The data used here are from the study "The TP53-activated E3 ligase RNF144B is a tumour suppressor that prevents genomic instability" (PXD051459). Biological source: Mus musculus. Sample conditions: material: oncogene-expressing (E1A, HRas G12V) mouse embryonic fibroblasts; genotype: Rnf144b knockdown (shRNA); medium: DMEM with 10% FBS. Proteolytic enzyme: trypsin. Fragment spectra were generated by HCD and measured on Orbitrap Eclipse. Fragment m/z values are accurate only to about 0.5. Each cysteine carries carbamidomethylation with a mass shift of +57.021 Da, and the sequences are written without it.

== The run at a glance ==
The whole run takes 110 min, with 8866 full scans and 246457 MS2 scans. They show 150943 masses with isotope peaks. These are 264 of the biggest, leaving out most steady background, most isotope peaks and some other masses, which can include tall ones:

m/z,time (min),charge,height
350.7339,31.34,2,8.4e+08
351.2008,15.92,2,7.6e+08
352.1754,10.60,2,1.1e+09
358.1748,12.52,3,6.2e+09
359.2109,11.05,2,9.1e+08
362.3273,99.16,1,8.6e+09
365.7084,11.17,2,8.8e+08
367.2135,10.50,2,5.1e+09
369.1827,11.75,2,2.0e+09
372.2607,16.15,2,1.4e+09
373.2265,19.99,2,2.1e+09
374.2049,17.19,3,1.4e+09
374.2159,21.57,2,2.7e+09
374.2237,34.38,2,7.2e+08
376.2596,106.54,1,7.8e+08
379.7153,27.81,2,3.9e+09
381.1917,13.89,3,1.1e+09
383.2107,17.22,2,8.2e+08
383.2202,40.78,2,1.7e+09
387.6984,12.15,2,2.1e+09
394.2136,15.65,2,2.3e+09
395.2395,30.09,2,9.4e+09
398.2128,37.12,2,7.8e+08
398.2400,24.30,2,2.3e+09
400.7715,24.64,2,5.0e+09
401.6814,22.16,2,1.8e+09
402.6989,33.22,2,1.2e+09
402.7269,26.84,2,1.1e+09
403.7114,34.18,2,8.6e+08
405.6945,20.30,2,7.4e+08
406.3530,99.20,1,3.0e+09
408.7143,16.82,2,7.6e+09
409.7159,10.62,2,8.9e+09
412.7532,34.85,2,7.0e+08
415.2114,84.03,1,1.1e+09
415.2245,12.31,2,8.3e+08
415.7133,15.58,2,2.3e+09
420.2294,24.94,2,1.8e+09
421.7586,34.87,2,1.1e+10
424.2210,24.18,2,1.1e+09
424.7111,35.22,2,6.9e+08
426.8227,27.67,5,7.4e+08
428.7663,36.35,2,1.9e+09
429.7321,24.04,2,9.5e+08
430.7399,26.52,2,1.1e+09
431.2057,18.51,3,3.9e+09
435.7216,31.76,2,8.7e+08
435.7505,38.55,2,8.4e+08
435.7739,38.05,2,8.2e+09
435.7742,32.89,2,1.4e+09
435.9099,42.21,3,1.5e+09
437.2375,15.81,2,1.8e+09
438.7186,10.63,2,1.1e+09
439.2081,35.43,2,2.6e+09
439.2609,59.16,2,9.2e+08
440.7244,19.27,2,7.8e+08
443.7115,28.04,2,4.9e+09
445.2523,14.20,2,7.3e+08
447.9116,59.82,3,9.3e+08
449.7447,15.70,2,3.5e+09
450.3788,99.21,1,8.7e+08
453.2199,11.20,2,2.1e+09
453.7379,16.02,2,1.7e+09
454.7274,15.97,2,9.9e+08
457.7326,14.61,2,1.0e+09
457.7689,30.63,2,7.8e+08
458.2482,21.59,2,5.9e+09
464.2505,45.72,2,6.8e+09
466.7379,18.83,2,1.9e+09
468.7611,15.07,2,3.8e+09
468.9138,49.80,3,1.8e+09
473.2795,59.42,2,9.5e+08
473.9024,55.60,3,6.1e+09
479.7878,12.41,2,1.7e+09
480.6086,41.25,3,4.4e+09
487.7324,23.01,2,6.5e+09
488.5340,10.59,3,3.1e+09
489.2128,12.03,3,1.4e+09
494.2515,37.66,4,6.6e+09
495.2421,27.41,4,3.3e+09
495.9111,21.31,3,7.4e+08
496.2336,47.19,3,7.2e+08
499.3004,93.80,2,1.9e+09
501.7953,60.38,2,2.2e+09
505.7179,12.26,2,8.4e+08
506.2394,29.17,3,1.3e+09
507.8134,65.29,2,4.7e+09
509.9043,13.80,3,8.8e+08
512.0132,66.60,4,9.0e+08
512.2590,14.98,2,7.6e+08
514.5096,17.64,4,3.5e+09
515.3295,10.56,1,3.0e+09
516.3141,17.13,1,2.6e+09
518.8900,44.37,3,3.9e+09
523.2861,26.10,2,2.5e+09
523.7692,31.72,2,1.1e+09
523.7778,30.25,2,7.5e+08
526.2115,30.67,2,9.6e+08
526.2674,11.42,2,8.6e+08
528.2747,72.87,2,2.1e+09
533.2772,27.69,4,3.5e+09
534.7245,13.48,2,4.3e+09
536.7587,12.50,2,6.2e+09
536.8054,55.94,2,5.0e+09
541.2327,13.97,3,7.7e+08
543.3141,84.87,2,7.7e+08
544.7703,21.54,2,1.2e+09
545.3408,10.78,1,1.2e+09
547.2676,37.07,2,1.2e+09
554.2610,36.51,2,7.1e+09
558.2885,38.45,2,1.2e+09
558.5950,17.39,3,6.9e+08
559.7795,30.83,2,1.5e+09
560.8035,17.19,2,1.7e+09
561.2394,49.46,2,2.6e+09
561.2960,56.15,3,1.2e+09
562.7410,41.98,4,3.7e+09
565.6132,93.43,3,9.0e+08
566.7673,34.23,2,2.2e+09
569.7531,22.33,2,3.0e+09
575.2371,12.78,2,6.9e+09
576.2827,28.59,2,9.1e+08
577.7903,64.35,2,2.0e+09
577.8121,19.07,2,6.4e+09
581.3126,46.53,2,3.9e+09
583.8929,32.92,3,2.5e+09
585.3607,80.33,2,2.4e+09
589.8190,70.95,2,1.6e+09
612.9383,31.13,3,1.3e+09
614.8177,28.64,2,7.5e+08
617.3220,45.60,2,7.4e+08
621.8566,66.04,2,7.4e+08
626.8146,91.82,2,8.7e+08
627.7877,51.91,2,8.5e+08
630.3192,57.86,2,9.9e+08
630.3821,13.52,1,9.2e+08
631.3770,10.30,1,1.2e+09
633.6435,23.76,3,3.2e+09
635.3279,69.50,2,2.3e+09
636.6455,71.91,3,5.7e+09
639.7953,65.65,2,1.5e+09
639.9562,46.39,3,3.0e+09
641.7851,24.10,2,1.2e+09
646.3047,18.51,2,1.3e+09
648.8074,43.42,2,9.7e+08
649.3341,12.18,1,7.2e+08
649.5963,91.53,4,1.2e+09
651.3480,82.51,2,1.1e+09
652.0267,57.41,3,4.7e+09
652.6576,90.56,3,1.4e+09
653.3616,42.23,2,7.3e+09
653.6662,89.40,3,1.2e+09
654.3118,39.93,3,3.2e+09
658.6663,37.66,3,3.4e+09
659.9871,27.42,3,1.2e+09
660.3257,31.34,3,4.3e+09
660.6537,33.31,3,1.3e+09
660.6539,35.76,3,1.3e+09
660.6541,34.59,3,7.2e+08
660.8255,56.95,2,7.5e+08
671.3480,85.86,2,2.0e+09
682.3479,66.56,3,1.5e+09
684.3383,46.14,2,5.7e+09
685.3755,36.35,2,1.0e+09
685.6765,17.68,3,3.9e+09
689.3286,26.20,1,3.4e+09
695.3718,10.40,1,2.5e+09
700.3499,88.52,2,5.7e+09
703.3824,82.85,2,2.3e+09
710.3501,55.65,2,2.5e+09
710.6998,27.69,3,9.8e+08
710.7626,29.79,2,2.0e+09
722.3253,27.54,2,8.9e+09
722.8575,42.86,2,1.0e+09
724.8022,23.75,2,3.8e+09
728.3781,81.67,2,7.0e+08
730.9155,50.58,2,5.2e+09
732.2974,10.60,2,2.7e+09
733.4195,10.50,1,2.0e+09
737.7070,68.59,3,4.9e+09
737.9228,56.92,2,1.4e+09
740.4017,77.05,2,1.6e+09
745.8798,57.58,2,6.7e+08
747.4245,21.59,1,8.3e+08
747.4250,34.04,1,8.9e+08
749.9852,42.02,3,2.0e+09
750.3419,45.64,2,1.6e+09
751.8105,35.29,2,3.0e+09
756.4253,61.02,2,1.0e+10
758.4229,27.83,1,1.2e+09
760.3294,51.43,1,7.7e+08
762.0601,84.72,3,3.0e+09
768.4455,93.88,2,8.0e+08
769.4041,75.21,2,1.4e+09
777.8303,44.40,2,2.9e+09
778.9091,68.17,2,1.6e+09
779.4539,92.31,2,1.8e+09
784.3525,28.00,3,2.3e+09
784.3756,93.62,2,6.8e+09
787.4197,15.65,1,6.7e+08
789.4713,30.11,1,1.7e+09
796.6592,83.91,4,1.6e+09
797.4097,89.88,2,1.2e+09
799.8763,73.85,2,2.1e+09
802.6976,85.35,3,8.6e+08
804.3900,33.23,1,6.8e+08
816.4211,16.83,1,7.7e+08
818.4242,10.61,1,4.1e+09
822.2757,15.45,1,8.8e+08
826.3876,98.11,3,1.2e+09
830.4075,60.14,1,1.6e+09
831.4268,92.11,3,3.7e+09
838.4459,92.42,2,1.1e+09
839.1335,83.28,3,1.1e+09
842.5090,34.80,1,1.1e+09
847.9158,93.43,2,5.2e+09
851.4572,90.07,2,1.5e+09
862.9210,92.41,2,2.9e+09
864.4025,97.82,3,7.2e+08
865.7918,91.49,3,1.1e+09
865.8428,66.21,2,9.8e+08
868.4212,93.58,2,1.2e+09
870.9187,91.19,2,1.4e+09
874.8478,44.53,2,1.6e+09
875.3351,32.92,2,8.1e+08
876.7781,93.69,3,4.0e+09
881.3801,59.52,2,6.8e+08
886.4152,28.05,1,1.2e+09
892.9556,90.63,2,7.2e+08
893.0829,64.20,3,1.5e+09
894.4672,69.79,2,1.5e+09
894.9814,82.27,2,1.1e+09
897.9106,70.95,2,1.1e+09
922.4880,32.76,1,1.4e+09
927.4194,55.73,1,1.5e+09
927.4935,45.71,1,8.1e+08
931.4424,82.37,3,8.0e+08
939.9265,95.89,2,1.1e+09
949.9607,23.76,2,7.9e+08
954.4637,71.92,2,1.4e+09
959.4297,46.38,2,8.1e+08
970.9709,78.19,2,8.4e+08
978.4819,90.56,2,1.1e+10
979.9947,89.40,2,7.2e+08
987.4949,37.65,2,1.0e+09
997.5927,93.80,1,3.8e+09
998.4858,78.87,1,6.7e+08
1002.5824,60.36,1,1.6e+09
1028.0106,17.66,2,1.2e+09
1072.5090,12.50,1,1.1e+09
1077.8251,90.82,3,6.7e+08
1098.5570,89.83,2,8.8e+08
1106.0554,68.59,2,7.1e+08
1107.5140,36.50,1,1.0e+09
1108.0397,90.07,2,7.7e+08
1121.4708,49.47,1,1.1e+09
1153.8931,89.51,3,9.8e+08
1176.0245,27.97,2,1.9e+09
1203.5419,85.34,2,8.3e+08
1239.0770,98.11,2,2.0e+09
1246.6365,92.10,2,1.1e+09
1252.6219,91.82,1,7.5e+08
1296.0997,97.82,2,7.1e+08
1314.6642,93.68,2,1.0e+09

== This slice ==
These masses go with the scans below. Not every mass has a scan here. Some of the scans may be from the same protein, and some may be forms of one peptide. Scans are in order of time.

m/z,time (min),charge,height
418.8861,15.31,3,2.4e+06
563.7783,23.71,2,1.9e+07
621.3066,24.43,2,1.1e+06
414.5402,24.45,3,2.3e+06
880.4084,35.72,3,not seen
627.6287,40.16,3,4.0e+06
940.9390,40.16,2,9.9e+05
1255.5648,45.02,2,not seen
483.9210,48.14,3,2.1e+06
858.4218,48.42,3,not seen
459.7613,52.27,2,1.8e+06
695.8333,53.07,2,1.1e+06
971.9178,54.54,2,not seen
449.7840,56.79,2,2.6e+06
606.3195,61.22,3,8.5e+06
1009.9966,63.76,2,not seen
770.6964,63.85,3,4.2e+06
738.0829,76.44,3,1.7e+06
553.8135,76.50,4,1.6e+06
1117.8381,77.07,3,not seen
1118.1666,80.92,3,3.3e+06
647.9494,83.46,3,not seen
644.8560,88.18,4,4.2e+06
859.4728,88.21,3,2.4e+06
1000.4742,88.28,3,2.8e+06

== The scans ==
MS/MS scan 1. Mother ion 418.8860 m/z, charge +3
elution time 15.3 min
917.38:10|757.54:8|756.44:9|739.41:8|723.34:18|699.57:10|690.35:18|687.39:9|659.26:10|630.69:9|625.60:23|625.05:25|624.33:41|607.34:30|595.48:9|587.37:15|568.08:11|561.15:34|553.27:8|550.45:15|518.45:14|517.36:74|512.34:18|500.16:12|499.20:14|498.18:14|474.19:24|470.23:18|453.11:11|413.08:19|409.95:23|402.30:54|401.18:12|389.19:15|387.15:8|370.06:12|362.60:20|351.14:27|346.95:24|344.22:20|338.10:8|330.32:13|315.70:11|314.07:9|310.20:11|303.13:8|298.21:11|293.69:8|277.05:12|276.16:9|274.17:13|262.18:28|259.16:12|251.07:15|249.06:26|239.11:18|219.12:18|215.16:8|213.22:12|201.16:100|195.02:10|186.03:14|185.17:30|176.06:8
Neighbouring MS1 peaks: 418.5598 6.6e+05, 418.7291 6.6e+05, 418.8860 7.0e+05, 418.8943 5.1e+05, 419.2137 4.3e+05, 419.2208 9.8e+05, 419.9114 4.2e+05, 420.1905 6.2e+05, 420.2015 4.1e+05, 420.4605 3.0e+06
Fragment ions:
  303.13 y2
  402.30 y3
  517.36 y4
  259.16 y4++
  315.70 y5++
  687.39 y6
  344.22 y6++
  239.11 b2
  338.10 b3
  310.20 a3
  413.08 prec-H2O+++
  518.45 y4 isotope
Hits:
* HTVDDGLDVRK, probability 99%
From: Cullin-associated NEDD8-dissociated protein 2 (Cand2, Q6ZQ73)

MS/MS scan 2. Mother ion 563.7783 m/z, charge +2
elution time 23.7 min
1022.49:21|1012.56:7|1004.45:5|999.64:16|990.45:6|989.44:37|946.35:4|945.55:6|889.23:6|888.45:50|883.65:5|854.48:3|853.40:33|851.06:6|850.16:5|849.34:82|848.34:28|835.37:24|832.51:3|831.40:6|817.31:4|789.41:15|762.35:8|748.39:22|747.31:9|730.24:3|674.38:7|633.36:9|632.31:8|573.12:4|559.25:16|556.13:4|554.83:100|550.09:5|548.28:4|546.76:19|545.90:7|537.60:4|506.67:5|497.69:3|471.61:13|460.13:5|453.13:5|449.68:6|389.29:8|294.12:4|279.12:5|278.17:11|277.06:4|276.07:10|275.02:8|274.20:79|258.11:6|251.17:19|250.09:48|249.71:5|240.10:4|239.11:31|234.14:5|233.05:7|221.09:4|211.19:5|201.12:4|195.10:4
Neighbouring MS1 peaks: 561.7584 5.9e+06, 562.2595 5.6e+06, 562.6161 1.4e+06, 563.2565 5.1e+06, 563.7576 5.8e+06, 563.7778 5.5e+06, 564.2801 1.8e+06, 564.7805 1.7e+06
Compared with scan 1, this peptide measures about 128.09 Da lighter. The peaks in common include that scan's b2. Moved by the same mass: that scan's y3 to 274.20 (y2 here), y4 to 389.29 (y3 here), y6 to 559.25 (y5 here).
Fragment ions:
  274.20 y2
  389.29 y3
  559.25 y5
  674.38 y6
  789.41 y7
  888.45 y8
  989.44 y9
  239.11 b2
  453.13 b4
  853.40 b8
  221.09 b2-H2O
  835.37 b8-H2O
  211.19 a2
  554.83 prec-H2O++
  854.48 b8 isotope
  990.45 y9 isotope
Hits:
* HTVDDGLDVR, probability 99%
From: Cullin-associated NEDD8-dissociated protein 2 (Cand2, Q6ZQ73)

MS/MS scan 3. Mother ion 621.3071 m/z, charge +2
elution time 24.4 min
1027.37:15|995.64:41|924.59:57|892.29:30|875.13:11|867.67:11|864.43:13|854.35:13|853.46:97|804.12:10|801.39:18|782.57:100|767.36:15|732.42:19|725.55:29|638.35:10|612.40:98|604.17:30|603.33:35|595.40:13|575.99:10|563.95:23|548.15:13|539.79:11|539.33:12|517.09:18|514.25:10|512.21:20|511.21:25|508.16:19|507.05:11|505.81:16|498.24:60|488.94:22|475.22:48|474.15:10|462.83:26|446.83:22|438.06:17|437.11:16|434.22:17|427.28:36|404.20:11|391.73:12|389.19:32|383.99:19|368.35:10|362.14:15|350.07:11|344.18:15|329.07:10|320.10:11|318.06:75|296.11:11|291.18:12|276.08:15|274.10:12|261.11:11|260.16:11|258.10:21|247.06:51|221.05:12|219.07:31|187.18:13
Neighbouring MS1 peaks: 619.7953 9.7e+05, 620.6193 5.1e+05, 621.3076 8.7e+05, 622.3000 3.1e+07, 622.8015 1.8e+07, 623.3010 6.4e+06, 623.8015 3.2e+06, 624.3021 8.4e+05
Fragment ions:
  274.10 y2
  475.22 y4
  725.55 y6
  782.57 y7
  391.73 y7++
  853.46 y8
  427.28 y8++
  924.59 y9
  462.83 y9++
  995.64 y10
  498.24 y10++
  563.95 y11++
  247.06 b2
  318.06 b3
  389.19 b4
  517.09 b6
  767.36 b8
  595.40 y5-NH3
  219.07 a2
Hits:
* DMAAAGLHSNVR, probability 99%
From: Anaphase-promoting complex subunit 7 (Anapc7, Q9WVM3)

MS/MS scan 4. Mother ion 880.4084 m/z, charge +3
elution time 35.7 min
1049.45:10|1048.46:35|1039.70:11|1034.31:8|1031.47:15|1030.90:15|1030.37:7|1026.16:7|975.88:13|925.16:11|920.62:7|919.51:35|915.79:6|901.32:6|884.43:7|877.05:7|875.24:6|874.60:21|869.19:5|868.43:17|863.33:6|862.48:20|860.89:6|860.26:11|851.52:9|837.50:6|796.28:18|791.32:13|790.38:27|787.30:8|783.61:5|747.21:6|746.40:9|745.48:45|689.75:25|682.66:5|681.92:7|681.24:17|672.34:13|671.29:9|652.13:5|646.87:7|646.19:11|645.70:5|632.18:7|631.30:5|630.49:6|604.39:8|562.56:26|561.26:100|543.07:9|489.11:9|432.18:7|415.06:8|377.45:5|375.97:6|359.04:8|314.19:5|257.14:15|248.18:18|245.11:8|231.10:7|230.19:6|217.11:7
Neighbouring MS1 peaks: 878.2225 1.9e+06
Fragment ions:
  248.18 y2
  561.26 y5
  790.38 y7
  919.51 y8
  1048.46 y9
  257.14 b2
  745.48 b6
  646.19 b11++
  681.24 b12++
  796.28 b14++
  860.89 b15++
  975.88 b17++
  230.19 y2-H2O
  231.10 y2-NH3
  671.29 y6-H2O
  901.32 y8-H2O
  1030.37 y9-H2O
  1030.90 b18-H2O++
  604.39 a5
  672.34 y6-NH3 or b12-H2O++
  874.60 prec-H2O+++
  746.40 b6 isotope
  791.32 y7 isotope
  920.62 y8 isotope
  1049.45 y9 isotope
Hits:
* KKPFMLDEEGDAQ(deam)TEETQPSETK, probability 70%
* KKPFMLDEEGDAQTEETQPSETK at M+1, probability 15%
From: Eukaryotic translation initiation factor 2 subunit 2 (Eif2s2, Q99L45)

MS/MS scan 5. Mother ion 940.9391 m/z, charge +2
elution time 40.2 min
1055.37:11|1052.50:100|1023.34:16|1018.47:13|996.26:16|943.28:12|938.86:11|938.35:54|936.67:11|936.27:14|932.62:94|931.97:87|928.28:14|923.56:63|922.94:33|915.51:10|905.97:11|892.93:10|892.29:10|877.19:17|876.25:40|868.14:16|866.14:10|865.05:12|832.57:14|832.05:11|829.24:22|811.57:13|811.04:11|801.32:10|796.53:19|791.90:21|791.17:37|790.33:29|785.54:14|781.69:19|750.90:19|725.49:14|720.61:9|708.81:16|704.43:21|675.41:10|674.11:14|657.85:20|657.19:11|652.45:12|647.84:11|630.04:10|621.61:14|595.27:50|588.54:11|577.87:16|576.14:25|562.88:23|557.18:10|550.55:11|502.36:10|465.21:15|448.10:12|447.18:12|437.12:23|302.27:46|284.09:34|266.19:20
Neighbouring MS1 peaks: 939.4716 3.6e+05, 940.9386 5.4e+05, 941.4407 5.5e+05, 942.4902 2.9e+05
Fragment ions:
  576.14 y4
  704.43 y5
  791.17 y6
  938.35 y7
  1052.50 y8
  595.27 y9++
  652.45 y10++
  790.33 y12++
  876.25 y14++
  302.27 b3
  465.21 b4
  829.24 b7
  943.28 b8
  284.09 b3-H2O
  447.18 b4-H2O
  674.11 b6-H2O
  437.12 a4
  931.97 prec-H2O++
Hits:
* EATYINHNFSQQCLR, probability 99%
From: Eukaryotic translation initiation factor 3 subunit D (Eif3d, O70194)

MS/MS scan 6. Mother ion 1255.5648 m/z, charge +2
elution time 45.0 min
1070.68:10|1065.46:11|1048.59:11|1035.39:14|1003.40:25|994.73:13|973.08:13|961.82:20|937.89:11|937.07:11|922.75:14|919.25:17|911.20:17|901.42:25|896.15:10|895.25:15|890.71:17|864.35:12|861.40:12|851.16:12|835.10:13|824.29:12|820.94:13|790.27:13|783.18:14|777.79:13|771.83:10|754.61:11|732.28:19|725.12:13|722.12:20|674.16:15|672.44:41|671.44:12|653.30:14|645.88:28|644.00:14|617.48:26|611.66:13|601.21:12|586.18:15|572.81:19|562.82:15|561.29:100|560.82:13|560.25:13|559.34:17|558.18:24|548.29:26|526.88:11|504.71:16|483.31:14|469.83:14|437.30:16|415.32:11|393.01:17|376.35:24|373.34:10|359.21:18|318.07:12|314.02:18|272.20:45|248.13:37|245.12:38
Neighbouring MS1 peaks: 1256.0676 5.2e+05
Fragment ions:
  248.13 y2
  561.29 y5
  790.27 y7
  919.25 y8
  1048.59 y9
  373.34 b3
  617.48 b5
  732.28 b6
  861.40 b7
  359.21 y3-H2O
  901.42 y8-H2O
  672.44 b12-H2O++ or y6-NH3
Hits:
* KPFMLDEEGDAQTEETQPSETK, probability 99%
From: Eukaryotic translation initiation factor 2 subunit 2 (Eif2s2, Q99L45)

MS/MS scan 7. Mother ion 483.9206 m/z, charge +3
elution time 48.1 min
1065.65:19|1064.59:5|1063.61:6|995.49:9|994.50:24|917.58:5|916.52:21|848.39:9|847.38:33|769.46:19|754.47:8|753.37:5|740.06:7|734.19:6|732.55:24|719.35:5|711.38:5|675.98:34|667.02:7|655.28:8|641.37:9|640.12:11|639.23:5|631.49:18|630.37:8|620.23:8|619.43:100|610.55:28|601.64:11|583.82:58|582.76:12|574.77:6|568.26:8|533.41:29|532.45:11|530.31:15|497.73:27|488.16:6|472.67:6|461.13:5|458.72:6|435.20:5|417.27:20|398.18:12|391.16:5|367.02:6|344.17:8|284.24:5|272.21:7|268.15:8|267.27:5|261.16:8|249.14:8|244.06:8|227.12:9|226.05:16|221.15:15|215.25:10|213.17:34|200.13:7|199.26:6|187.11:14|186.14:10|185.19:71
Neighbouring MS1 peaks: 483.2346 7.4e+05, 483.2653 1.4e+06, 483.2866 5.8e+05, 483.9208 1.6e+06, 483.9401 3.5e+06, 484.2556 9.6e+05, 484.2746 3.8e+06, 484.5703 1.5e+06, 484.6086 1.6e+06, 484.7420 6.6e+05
Fragment ions:
  261.16 y2
  398.18 y3
  568.26 y5
  655.28 y6
  769.46 y7
  916.52 y8
  458.72 y8++
  1063.61 y9
  532.45 y9++
  582.76 y10++
  630.37 y11-H2O++
  917.58 y8 isotope
Hits:
* ATLTFFNSAVHNK, probability 99%
From: Cullin-associated NEDD8-dissociated protein 2 (Cand2, Q6ZQ73)

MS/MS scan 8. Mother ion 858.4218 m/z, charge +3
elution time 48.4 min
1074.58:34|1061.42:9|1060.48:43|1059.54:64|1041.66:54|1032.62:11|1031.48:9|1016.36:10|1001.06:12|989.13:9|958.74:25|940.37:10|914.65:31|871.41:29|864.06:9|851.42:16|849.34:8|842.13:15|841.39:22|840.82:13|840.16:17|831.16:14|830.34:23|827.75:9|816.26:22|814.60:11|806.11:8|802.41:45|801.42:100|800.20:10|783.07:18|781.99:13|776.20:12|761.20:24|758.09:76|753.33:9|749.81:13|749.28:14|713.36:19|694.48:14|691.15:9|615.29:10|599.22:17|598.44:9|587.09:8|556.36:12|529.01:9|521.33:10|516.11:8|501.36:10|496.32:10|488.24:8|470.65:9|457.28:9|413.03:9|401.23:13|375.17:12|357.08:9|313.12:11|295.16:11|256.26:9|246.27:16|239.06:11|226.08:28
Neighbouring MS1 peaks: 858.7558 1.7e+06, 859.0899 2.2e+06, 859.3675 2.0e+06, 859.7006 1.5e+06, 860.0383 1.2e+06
Fragment ions:
  246.27 y2
  375.17 y3
  488.24 y4
  801.42 y7
  914.65 y8
  1074.58 y9
  758.09 y13++
  256.26 b2
  598.44 b6
  713.36 b7
  871.41 b9
  1059.54 b11
  830.34 b16++
  802.41 y7 isotope
  1060.48 b11 isotope
Hits:
* VRPSTGN(deam)SASTPQSQCLPSEIEVK, probability 90%
From: Anaphase-promoting complex subunit 7 (Anapc7, Q9WVM3)

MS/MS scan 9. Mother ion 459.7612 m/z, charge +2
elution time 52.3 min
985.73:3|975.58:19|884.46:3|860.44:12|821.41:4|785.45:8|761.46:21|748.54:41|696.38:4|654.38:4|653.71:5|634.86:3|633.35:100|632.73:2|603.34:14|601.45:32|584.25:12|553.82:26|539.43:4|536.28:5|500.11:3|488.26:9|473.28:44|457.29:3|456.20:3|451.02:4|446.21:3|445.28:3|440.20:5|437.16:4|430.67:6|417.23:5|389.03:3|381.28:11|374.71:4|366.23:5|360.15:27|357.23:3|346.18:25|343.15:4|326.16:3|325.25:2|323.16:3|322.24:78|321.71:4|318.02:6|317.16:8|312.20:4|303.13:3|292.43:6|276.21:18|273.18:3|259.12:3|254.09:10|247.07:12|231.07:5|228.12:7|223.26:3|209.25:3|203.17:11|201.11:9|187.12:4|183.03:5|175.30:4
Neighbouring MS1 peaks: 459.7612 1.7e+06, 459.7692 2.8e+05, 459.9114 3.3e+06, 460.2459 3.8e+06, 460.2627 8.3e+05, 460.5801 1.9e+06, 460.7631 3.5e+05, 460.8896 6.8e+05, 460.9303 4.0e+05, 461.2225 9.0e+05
Fragment ions:
  175.30 y1
  303.13 y2
  360.15 y3
  473.28 y4
  601.45 y5
  748.54 y6
  446.21 b4
  343.15 y3-NH3
  456.20 y4-NH3
  584.25 y5-NH3
Hits:
* GLFQIGQR, probability 99%
From: DNA replication complex GINS protein PSF3 (Gins3, Q9CY94)

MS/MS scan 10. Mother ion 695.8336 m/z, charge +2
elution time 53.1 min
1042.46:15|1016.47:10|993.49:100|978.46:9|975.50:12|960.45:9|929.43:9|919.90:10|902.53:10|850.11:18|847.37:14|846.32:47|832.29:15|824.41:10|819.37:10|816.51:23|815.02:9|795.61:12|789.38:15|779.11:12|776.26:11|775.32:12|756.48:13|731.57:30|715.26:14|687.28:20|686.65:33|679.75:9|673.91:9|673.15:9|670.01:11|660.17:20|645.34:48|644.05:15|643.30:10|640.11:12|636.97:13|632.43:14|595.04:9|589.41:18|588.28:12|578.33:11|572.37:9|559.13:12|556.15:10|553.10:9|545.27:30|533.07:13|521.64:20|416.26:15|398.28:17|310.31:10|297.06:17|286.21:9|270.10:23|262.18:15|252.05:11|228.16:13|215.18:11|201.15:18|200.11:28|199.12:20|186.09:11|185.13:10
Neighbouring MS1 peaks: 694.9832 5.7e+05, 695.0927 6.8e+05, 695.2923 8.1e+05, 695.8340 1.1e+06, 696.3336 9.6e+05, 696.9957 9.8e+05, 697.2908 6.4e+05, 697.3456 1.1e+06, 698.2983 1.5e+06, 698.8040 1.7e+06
Fragment ions:
  416.26 y4
  993.49 y9
  645.34 y12++
  199.12 b2
  270.10 b3
  252.05 b3-H2O
  398.28 b4 or y4-H2O
  545.27 y5 or b5
  643.30 b6-NH3 or y6-NH3
  731.57 y7 or b7
  846.32 y8 or b8
  975.50 b9 or y9-H2O
  686.65 prec-H2O++
Hits:
* TPAQFDADELRGA, probability 99%
From: Annexin A1 (Anxa1, P10107)

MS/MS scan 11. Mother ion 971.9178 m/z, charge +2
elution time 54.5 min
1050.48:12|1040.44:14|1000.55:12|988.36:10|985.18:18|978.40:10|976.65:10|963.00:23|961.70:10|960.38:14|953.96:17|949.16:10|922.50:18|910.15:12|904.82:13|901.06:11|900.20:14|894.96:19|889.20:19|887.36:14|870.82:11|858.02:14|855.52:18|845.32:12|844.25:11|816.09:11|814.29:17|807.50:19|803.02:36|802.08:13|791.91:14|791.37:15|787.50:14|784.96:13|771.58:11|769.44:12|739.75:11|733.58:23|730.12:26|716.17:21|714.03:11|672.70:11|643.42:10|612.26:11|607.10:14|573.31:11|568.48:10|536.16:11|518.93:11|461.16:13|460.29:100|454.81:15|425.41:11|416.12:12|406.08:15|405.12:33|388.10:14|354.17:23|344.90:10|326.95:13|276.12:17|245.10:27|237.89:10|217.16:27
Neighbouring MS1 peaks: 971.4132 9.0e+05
Fragment ions:
  460.29 y4
  573.31 y5
  1050.48 y9
  769.44 y14++
  245.10 b2
  405.12 b3
  217.16 a2 or y2-NH3
  461.16 y4 isotope
Hits:
* MLCDEVGSTDTCLPESK at M+1, probability 80%
From: Protein-lysine N-methyltransferase SMYD4 (Smyd4, Q8BTK5), if the peptide is right

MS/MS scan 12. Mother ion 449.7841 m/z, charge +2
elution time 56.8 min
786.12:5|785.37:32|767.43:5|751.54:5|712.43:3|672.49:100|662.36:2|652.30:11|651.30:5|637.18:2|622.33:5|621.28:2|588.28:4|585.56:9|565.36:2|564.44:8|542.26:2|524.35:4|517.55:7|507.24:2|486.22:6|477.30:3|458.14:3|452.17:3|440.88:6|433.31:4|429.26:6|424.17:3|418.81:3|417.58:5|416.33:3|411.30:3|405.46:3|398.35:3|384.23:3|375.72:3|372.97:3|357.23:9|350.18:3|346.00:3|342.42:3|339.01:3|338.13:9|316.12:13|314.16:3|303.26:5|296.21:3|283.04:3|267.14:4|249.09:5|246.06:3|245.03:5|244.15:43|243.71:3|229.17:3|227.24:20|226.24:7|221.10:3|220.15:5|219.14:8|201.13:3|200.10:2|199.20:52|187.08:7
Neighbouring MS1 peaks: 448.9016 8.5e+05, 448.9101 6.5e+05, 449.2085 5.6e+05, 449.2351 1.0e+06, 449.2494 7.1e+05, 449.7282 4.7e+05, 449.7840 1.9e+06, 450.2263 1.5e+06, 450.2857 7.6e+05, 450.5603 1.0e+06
Fragment ions:
  244.15 y2
  357.23 y3
  486.22 y4
  585.56 y5
  672.49 y6
  785.37 y7
  227.24 b2
  314.16 b3
  542.26 b5
  767.43 y7-H2O
  296.21 b3-H2O
  524.35 b5-H2O
  199.20 a2
Hits:
* ILSVELPK, probability 99%
From: DNA replication complex GINS protein PSF3 (Gins3, Q9CY94)

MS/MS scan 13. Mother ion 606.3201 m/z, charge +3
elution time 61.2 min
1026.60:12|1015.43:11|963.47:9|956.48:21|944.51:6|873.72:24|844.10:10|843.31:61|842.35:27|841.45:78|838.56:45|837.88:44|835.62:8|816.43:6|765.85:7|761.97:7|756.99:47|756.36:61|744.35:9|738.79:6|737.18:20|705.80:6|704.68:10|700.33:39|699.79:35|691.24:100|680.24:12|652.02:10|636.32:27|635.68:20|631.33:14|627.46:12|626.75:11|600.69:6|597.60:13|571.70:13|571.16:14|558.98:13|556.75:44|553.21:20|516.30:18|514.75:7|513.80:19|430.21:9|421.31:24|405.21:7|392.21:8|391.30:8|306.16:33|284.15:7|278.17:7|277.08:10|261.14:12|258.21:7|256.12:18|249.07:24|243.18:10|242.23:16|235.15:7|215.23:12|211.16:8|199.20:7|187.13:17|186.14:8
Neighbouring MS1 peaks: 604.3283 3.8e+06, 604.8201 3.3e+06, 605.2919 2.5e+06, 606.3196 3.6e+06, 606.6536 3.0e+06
Fragment ions:
  516.30 y4
  631.33 y5
  744.35 y6
  841.45 y7
  421.31 y7++
  1026.60 y9
  513.80 y9++
  571.16 y10++
  636.32 y11++
  700.33 y12++
  756.36 y13++
  837.88 y14++
  873.72 y15++
  306.16 b3
  391.30 a4
  842.35 y7 isotope
Hits:
* AAYLQEN(deam)GKPLDEVLR, probability 98%
From: Annexin A1 (Anxa1, P10107)

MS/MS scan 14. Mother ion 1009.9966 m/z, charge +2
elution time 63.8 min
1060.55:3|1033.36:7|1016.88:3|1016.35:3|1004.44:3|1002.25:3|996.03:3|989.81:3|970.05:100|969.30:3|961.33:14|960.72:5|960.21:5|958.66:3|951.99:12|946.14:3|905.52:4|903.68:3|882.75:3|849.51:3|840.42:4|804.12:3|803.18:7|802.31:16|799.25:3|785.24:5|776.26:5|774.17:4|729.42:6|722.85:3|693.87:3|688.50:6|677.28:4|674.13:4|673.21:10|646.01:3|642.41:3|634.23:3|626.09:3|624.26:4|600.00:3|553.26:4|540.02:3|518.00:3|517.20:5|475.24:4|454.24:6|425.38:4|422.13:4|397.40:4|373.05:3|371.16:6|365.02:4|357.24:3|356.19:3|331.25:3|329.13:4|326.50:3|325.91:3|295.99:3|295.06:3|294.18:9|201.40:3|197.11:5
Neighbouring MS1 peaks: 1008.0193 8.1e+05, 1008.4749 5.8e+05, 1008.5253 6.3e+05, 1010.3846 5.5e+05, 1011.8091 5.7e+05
Fragment ions:
  517.20 y4
  677.28 y5
  776.26 y6
  905.52 y7
  1033.36 y8
  197.11 b2
  553.26 b5
  624.26 b6
  371.16 y3-NH3
Hits:
* VPVEQATNFQEVCEQIK, probability 99%
From: DNA polymerase epsilon catalytic subunit A (Pole, Q9WVF7)

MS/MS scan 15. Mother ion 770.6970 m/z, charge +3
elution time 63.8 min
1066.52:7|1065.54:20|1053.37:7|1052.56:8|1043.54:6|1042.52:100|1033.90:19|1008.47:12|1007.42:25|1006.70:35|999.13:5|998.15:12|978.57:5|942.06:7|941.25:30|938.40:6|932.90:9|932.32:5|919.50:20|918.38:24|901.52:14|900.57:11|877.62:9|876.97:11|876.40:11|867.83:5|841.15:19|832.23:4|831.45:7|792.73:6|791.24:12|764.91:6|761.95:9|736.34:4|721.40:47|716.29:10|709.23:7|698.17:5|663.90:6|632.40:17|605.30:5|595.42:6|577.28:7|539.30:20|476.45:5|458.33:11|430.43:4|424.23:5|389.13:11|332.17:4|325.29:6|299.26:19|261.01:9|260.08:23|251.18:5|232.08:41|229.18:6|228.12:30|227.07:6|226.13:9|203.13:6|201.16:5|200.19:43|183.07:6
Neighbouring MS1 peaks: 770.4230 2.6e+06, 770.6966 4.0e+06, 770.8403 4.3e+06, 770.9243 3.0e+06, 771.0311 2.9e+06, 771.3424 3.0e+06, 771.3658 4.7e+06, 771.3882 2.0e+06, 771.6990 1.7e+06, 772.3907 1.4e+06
Against scan 5, the neutral mass is about 429.21 Da heavier. Recurring here: that scan's y6, y7, y8 and y9++.
Fragment ions:
  791.24 y6
  938.40 y7
  1052.56 y8
  595.42 y9++
  841.15 y13++
  941.25 y15++
  1006.70 y16++
  228.12 b2
  299.26 b3
  1007.42 b9
  200.19 a2
  876.40 y14++ or b8-H2O
  764.91 prec-H2O+++
  1008.47 b9 isotope
  1053.37 y8 isotope
Hits:
* NLAMEATYINHNFSQQCLR, probability 99%
From: Eukaryotic translation initiation factor 3 subunit D (Eif3d, O70194)

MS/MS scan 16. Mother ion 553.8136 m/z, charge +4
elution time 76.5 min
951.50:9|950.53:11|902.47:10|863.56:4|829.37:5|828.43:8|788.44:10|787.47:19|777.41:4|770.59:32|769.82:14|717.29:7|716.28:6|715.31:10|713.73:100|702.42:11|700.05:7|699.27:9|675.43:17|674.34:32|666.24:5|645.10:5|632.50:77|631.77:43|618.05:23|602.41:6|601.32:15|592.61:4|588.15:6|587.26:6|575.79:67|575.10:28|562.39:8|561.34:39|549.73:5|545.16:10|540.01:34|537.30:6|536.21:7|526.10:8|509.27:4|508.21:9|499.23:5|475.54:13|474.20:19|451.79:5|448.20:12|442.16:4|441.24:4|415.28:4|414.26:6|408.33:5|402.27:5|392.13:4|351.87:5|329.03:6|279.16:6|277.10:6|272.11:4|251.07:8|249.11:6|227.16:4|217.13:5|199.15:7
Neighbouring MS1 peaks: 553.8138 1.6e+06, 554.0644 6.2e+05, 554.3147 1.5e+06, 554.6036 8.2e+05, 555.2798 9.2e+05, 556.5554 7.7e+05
Fragment ions:
  474.20 y4
  561.34 y5
  674.34 y6
  787.47 y7
  950.53 y8
  632.50 y11++
  540.01 b9++
  575.79 b10++
  631.77 b11++
  713.73 b12++
  769.82 b13++
  828.43 y15-H2O++
  414.26 a3
  562.39 y5 isotope
  675.43 y6 isotope
  788.44 y7 isotope
Hits:
* RREPIPSLEAIYLLSPTEK, probability 99%
From: Syntaxin-binding protein 2 (Stxbp2, Q64324)

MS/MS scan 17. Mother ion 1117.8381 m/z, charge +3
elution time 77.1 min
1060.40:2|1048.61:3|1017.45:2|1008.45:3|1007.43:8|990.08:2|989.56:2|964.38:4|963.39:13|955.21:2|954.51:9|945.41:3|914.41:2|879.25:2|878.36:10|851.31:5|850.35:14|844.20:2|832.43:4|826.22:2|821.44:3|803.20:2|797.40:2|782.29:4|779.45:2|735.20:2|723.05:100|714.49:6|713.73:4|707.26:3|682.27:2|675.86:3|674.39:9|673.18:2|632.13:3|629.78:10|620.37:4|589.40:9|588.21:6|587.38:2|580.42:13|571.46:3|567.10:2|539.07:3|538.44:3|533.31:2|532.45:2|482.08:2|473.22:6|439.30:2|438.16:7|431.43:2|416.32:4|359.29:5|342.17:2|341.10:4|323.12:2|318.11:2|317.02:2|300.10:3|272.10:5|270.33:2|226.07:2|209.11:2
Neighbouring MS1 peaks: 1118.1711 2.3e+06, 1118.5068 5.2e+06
Fragment ions:
  620.37 y5
  821.44 y7
  878.36 y8
  1007.43 y9
  674.39 y12++
  723.05 y13++
  588.21 b5
  735.20 b6
  850.35 b7
  963.39 b8
  589.40 b10++
  954.51 b17++
  341.10 y3-H2O
  580.42 b10-H2O++
  629.78 b11-H2O++
  851.31 b7 isotope
  879.25 y8 isotope
  964.38 b8 isotope
  1008.45 y9 isotope
Hits:
* RDNSDFDLLTVSETANEPPQDEGNSFNSPR, probability 99%
From: Eukaryotic translation initiation factor 3 subunit D (Eif3d, O70194)

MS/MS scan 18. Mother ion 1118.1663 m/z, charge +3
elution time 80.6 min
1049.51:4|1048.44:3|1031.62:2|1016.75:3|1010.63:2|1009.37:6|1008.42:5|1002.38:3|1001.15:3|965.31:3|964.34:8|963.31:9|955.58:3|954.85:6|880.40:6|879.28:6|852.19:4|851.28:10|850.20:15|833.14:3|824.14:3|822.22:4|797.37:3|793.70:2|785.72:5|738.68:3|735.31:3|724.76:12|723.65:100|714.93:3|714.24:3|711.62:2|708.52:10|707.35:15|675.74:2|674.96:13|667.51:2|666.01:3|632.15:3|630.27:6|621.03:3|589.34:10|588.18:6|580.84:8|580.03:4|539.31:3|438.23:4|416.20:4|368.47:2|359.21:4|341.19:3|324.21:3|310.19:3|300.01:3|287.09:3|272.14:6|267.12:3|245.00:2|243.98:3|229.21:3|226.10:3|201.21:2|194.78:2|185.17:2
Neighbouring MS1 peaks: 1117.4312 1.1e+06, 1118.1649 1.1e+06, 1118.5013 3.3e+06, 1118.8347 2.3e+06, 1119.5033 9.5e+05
Compared with scan 17, the neutral mass is about 0.98 Da heavier. The peaks in common include that scan's b5, b6, b7, b8 and b10++.
Fragment ions:
  359.21 y3
  707.35 y6
  879.28 y8
  1008.42 y9
  674.96 y12++
  723.65 y13++
  880.40 y16++
  588.18 b5
  735.31 b6
  850.20 b7
  963.31 b8
  589.34 b10++
  341.19 y3-H2O
  851.28 b7 isotope
Hits:
* RDNSDFDLLTVSETANEPPQDEGN(deam)SFNSPR, probability 55%
* RDNSDFDLLTVSETANEPPQDEGNSFN(deam)SPR, probability 40%
From: Eukaryotic translation initiation factor 3 subunit D (Eif3d, O70194)

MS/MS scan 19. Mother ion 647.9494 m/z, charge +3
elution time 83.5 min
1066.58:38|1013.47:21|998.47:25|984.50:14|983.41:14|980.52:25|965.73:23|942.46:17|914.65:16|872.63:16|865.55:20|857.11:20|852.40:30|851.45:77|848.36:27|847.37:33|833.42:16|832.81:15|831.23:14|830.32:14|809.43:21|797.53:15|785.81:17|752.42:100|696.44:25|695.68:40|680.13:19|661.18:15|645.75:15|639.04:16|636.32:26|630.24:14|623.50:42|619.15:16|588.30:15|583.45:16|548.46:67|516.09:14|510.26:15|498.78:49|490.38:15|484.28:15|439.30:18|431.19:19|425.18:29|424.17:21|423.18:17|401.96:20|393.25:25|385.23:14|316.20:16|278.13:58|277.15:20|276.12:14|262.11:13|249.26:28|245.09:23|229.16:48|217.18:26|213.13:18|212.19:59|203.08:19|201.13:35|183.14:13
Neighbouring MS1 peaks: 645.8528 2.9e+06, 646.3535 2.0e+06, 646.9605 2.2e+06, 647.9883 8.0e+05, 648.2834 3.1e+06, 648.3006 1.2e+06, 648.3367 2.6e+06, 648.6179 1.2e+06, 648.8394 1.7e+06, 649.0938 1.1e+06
Fragment ions:
  262.11 y2
  393.25 y3
  623.50 y5
  752.42 y6
  851.45 y7
  998.47 y8
  548.46 y9++
  278.13 b2
  425.18 b3
  636.32 b5
  847.37 b7
  830.32 b7-NH3
  852.40 y7 isotope
Hits:
* YNFPNPNPFVEDDMDK, probability 99%
From: Eukaryotic translation initiation factor 3 subunit D (Eif3d, O70194)

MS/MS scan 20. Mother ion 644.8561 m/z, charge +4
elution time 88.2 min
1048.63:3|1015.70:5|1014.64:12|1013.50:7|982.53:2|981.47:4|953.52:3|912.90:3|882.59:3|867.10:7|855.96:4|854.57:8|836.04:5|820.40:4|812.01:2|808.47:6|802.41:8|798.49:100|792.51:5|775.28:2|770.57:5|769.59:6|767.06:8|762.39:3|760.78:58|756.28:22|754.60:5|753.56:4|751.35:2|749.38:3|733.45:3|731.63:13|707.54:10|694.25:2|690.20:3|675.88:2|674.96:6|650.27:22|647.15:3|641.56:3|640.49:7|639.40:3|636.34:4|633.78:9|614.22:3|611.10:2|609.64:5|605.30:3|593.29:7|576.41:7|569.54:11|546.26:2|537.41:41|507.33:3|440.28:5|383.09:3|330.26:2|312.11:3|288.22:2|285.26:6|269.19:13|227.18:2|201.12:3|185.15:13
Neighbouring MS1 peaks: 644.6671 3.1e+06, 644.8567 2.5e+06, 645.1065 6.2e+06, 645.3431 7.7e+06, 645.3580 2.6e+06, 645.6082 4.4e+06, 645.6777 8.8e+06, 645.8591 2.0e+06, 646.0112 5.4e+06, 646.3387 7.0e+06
Fragment ions:
  288.22 y2
  569.54 y5
  285.26 y5++
  640.49 y6
  753.56 y7
  854.57 y8
  1014.64 y9
  576.41 y10++
  650.27 y11++
  756.28 y13++
  731.63 y19+++
  760.78 y20+++
  798.49 y21+++
  185.15 b2
  953.52 b9
  1048.63 b10-H2O
  707.54 y12++ or b7-H2O
  641.56 y6 isotope
  1015.70 y9 isotope
Hits:
* ALISSRPDLLPDFHCTLAPALIR, probability 99%
From: Cullin-associated NEDD8-dissociated protein 2 (Cand2, Q6ZQ73)

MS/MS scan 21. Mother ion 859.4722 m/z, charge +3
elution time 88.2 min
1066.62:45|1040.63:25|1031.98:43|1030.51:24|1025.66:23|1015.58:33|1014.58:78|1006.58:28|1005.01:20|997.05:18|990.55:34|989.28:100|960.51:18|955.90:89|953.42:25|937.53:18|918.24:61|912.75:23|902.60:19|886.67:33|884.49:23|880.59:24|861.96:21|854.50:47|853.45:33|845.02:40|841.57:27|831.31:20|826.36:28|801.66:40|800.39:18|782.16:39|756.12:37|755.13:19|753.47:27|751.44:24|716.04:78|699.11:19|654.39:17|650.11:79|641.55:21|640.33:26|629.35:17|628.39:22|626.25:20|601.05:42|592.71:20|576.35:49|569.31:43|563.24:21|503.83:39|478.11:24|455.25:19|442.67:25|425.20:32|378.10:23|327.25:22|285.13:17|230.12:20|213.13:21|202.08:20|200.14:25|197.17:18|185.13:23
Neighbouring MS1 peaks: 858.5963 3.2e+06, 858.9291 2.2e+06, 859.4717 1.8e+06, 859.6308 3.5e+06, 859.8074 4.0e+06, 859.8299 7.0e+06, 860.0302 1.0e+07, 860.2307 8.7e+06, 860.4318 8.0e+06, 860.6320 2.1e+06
The same neutral mass as scan 20, in a different charge state and at about the same time. Recurring here: that scan's y5++, y6, y7, y8, y9, y10++, y11++ and y13++.
Fragment ions:
  569.31 y5
  285.13 y5++
  640.33 y6
  753.47 y7
  854.50 y8
  1014.58 y9
  576.35 y10++
  650.11 y11++
  756.12 y13++
  185.13 b2
  628.39 b6
  953.42 b9
  1066.62 b10
  782.16 b14++
  861.96 b15++
  912.75 b16++
  1005.01 b18++
  801.66 b22+++
  455.25 y4-NH3 or b5-NH3
  1015.58 y9 isotope
Hits:
* ALISSRPDLLPDFHCTLAPALIR, probability 99%
From: Cullin-associated NEDD8-dissociated protein 2 (Cand2, Q6ZQ73)

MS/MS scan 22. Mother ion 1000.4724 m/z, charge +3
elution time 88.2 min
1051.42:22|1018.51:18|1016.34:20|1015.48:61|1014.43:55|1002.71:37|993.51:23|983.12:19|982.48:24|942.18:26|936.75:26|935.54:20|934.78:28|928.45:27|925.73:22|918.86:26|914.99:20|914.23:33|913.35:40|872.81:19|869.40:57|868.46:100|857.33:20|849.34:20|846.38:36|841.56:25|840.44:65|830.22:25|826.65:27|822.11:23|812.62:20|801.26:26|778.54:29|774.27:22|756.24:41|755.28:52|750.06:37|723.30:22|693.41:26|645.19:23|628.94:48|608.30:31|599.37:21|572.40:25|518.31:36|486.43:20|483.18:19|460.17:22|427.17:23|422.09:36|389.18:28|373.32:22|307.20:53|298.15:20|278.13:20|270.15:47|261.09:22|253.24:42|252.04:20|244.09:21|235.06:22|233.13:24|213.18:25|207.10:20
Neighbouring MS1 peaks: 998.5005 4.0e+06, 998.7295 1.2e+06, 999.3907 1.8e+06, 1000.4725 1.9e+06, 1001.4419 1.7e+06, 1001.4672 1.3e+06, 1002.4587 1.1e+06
Fragment ions:
  307.20 y2
  422.09 y3
  261.09 y4++
  608.30 y5
  755.28 y6
  913.35 y8
  1014.43 y9
  270.15 b2
  868.46 b7
  483.18 b8++
  628.94 b10++
  693.41 b11++
  750.06 b12++
  778.54 b13++
  822.11 b14++
  857.33 b15++
  599.37 a5
  869.40 b7 isotope
Hits:
* LRPPYQIPMCELGSAN(deam)GVTSAFSVDCK at M+1, probability 90%
From: Vesicle-trafficking protein SEC22a (Sec22a, Q8BH47)

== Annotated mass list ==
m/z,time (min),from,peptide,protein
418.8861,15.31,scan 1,HTVDDGLDVRK,Cand2
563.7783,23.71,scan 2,HTVDDGLDVR,Cand2
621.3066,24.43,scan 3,DMAAAGLHSNVR,Anapc7
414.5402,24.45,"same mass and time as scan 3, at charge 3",DMAAAGLHSNVR,Anapc7
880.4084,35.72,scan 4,KKPFMLDEEGDAQ(deam)TEETQPSETK (uncertain),Eif2s2
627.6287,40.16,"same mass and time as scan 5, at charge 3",EATYINHNFSQQCLR,Eif3d
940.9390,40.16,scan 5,EATYINHNFSQQCLR,Eif3d
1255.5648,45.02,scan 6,KPFMLDEEGDAQTEETQPSETK,Eif2s2
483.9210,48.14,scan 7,ATLTFFNSAVHNK,Cand2
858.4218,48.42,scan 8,VRPSTGN(deam)SASTPQSQCLPSEIEVK,Anapc7
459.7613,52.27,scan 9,GLFQIGQR,Gins3
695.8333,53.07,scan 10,TPAQFDADELRGA,Anxa1
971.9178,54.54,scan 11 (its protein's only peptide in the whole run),MLCDEVGSTDTCLPESK at M+1 (uncertain),"Smyd4, if the peptide is right (rests on one peptide)"
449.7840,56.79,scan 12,ILSVELPK,Gins3
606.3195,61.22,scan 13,AAYLQEN(deam)GKPLDEVLR,Anxa1
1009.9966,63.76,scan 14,VPVEQATNFQEVCEQIK,Pole
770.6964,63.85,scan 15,NLAMEATYINHNFSQQCLR,Eif3d
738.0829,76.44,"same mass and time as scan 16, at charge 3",RREPIPSLEAIYLLSPTEK,Stxbp2
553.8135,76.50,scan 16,RREPIPSLEAIYLLSPTEK,Stxbp2
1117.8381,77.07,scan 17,RDNSDFDLLTVSETANEPPQDEGNSFNSPR,Eif3d
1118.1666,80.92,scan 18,RDNSDFDLLTVSETANEPPQDEGN(deam)SFNSPR (site uncertain),Eif3d
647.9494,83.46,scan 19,YNFPNPNPFVEDDMDK,Eif3d
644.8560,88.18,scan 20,ALISSRPDLLPDFHCTLAPALIR,Cand2
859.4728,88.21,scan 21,ALISSRPDLLPDFHCTLAPALIR,Cand2
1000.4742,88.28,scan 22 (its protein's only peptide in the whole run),LRPPYQIPMCELGSAN(deam)GVTSAFSVDCK at M+1,Sec22a (rests on one peptide)

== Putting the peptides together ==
- Scans 1, 2, 7, 20 and 21: 4 peptides of Cullin-associated NEDD8-dissociated protein 2 (Cand2, Q6ZQ73). These scans cover residues 360-382, 1029-1041 and 1077-1087 of its 1235 residues.
- Scans 3 and 8: 2 peptides of Anaphase-promoting complex subunit 7 (Anapc7, Q9WVM3). These scans cover residues 9-20 and 82-105 of its 565 residues.
- Scans 4 and 6: 2 peptides of Eukaryotic translation initiation factor 2 subunit 2 (Eif2s2, Q99L45). These scans cover residues 20-42 of its 331 residues.
- Scans 5, 15, 17, 18 and 19: 4 peptides of Eukaryotic translation initiation factor 3 subunit D (Eif3d, O70194). These scans cover residues 281-329 and 335-350 of its 548 residues.
- Scans 9 and 12: 2 peptides of DNA replication complex GINS protein PSF3 (Gins3, Q9CY94). These scans cover residues 83-90 and 174-181 of its 216 residues.
- Scans 10 and 13: 2 peptides of Annexin A1 (Anxa1, P10107). These scans cover residues 82-97 and 114-126 of its 346 residues.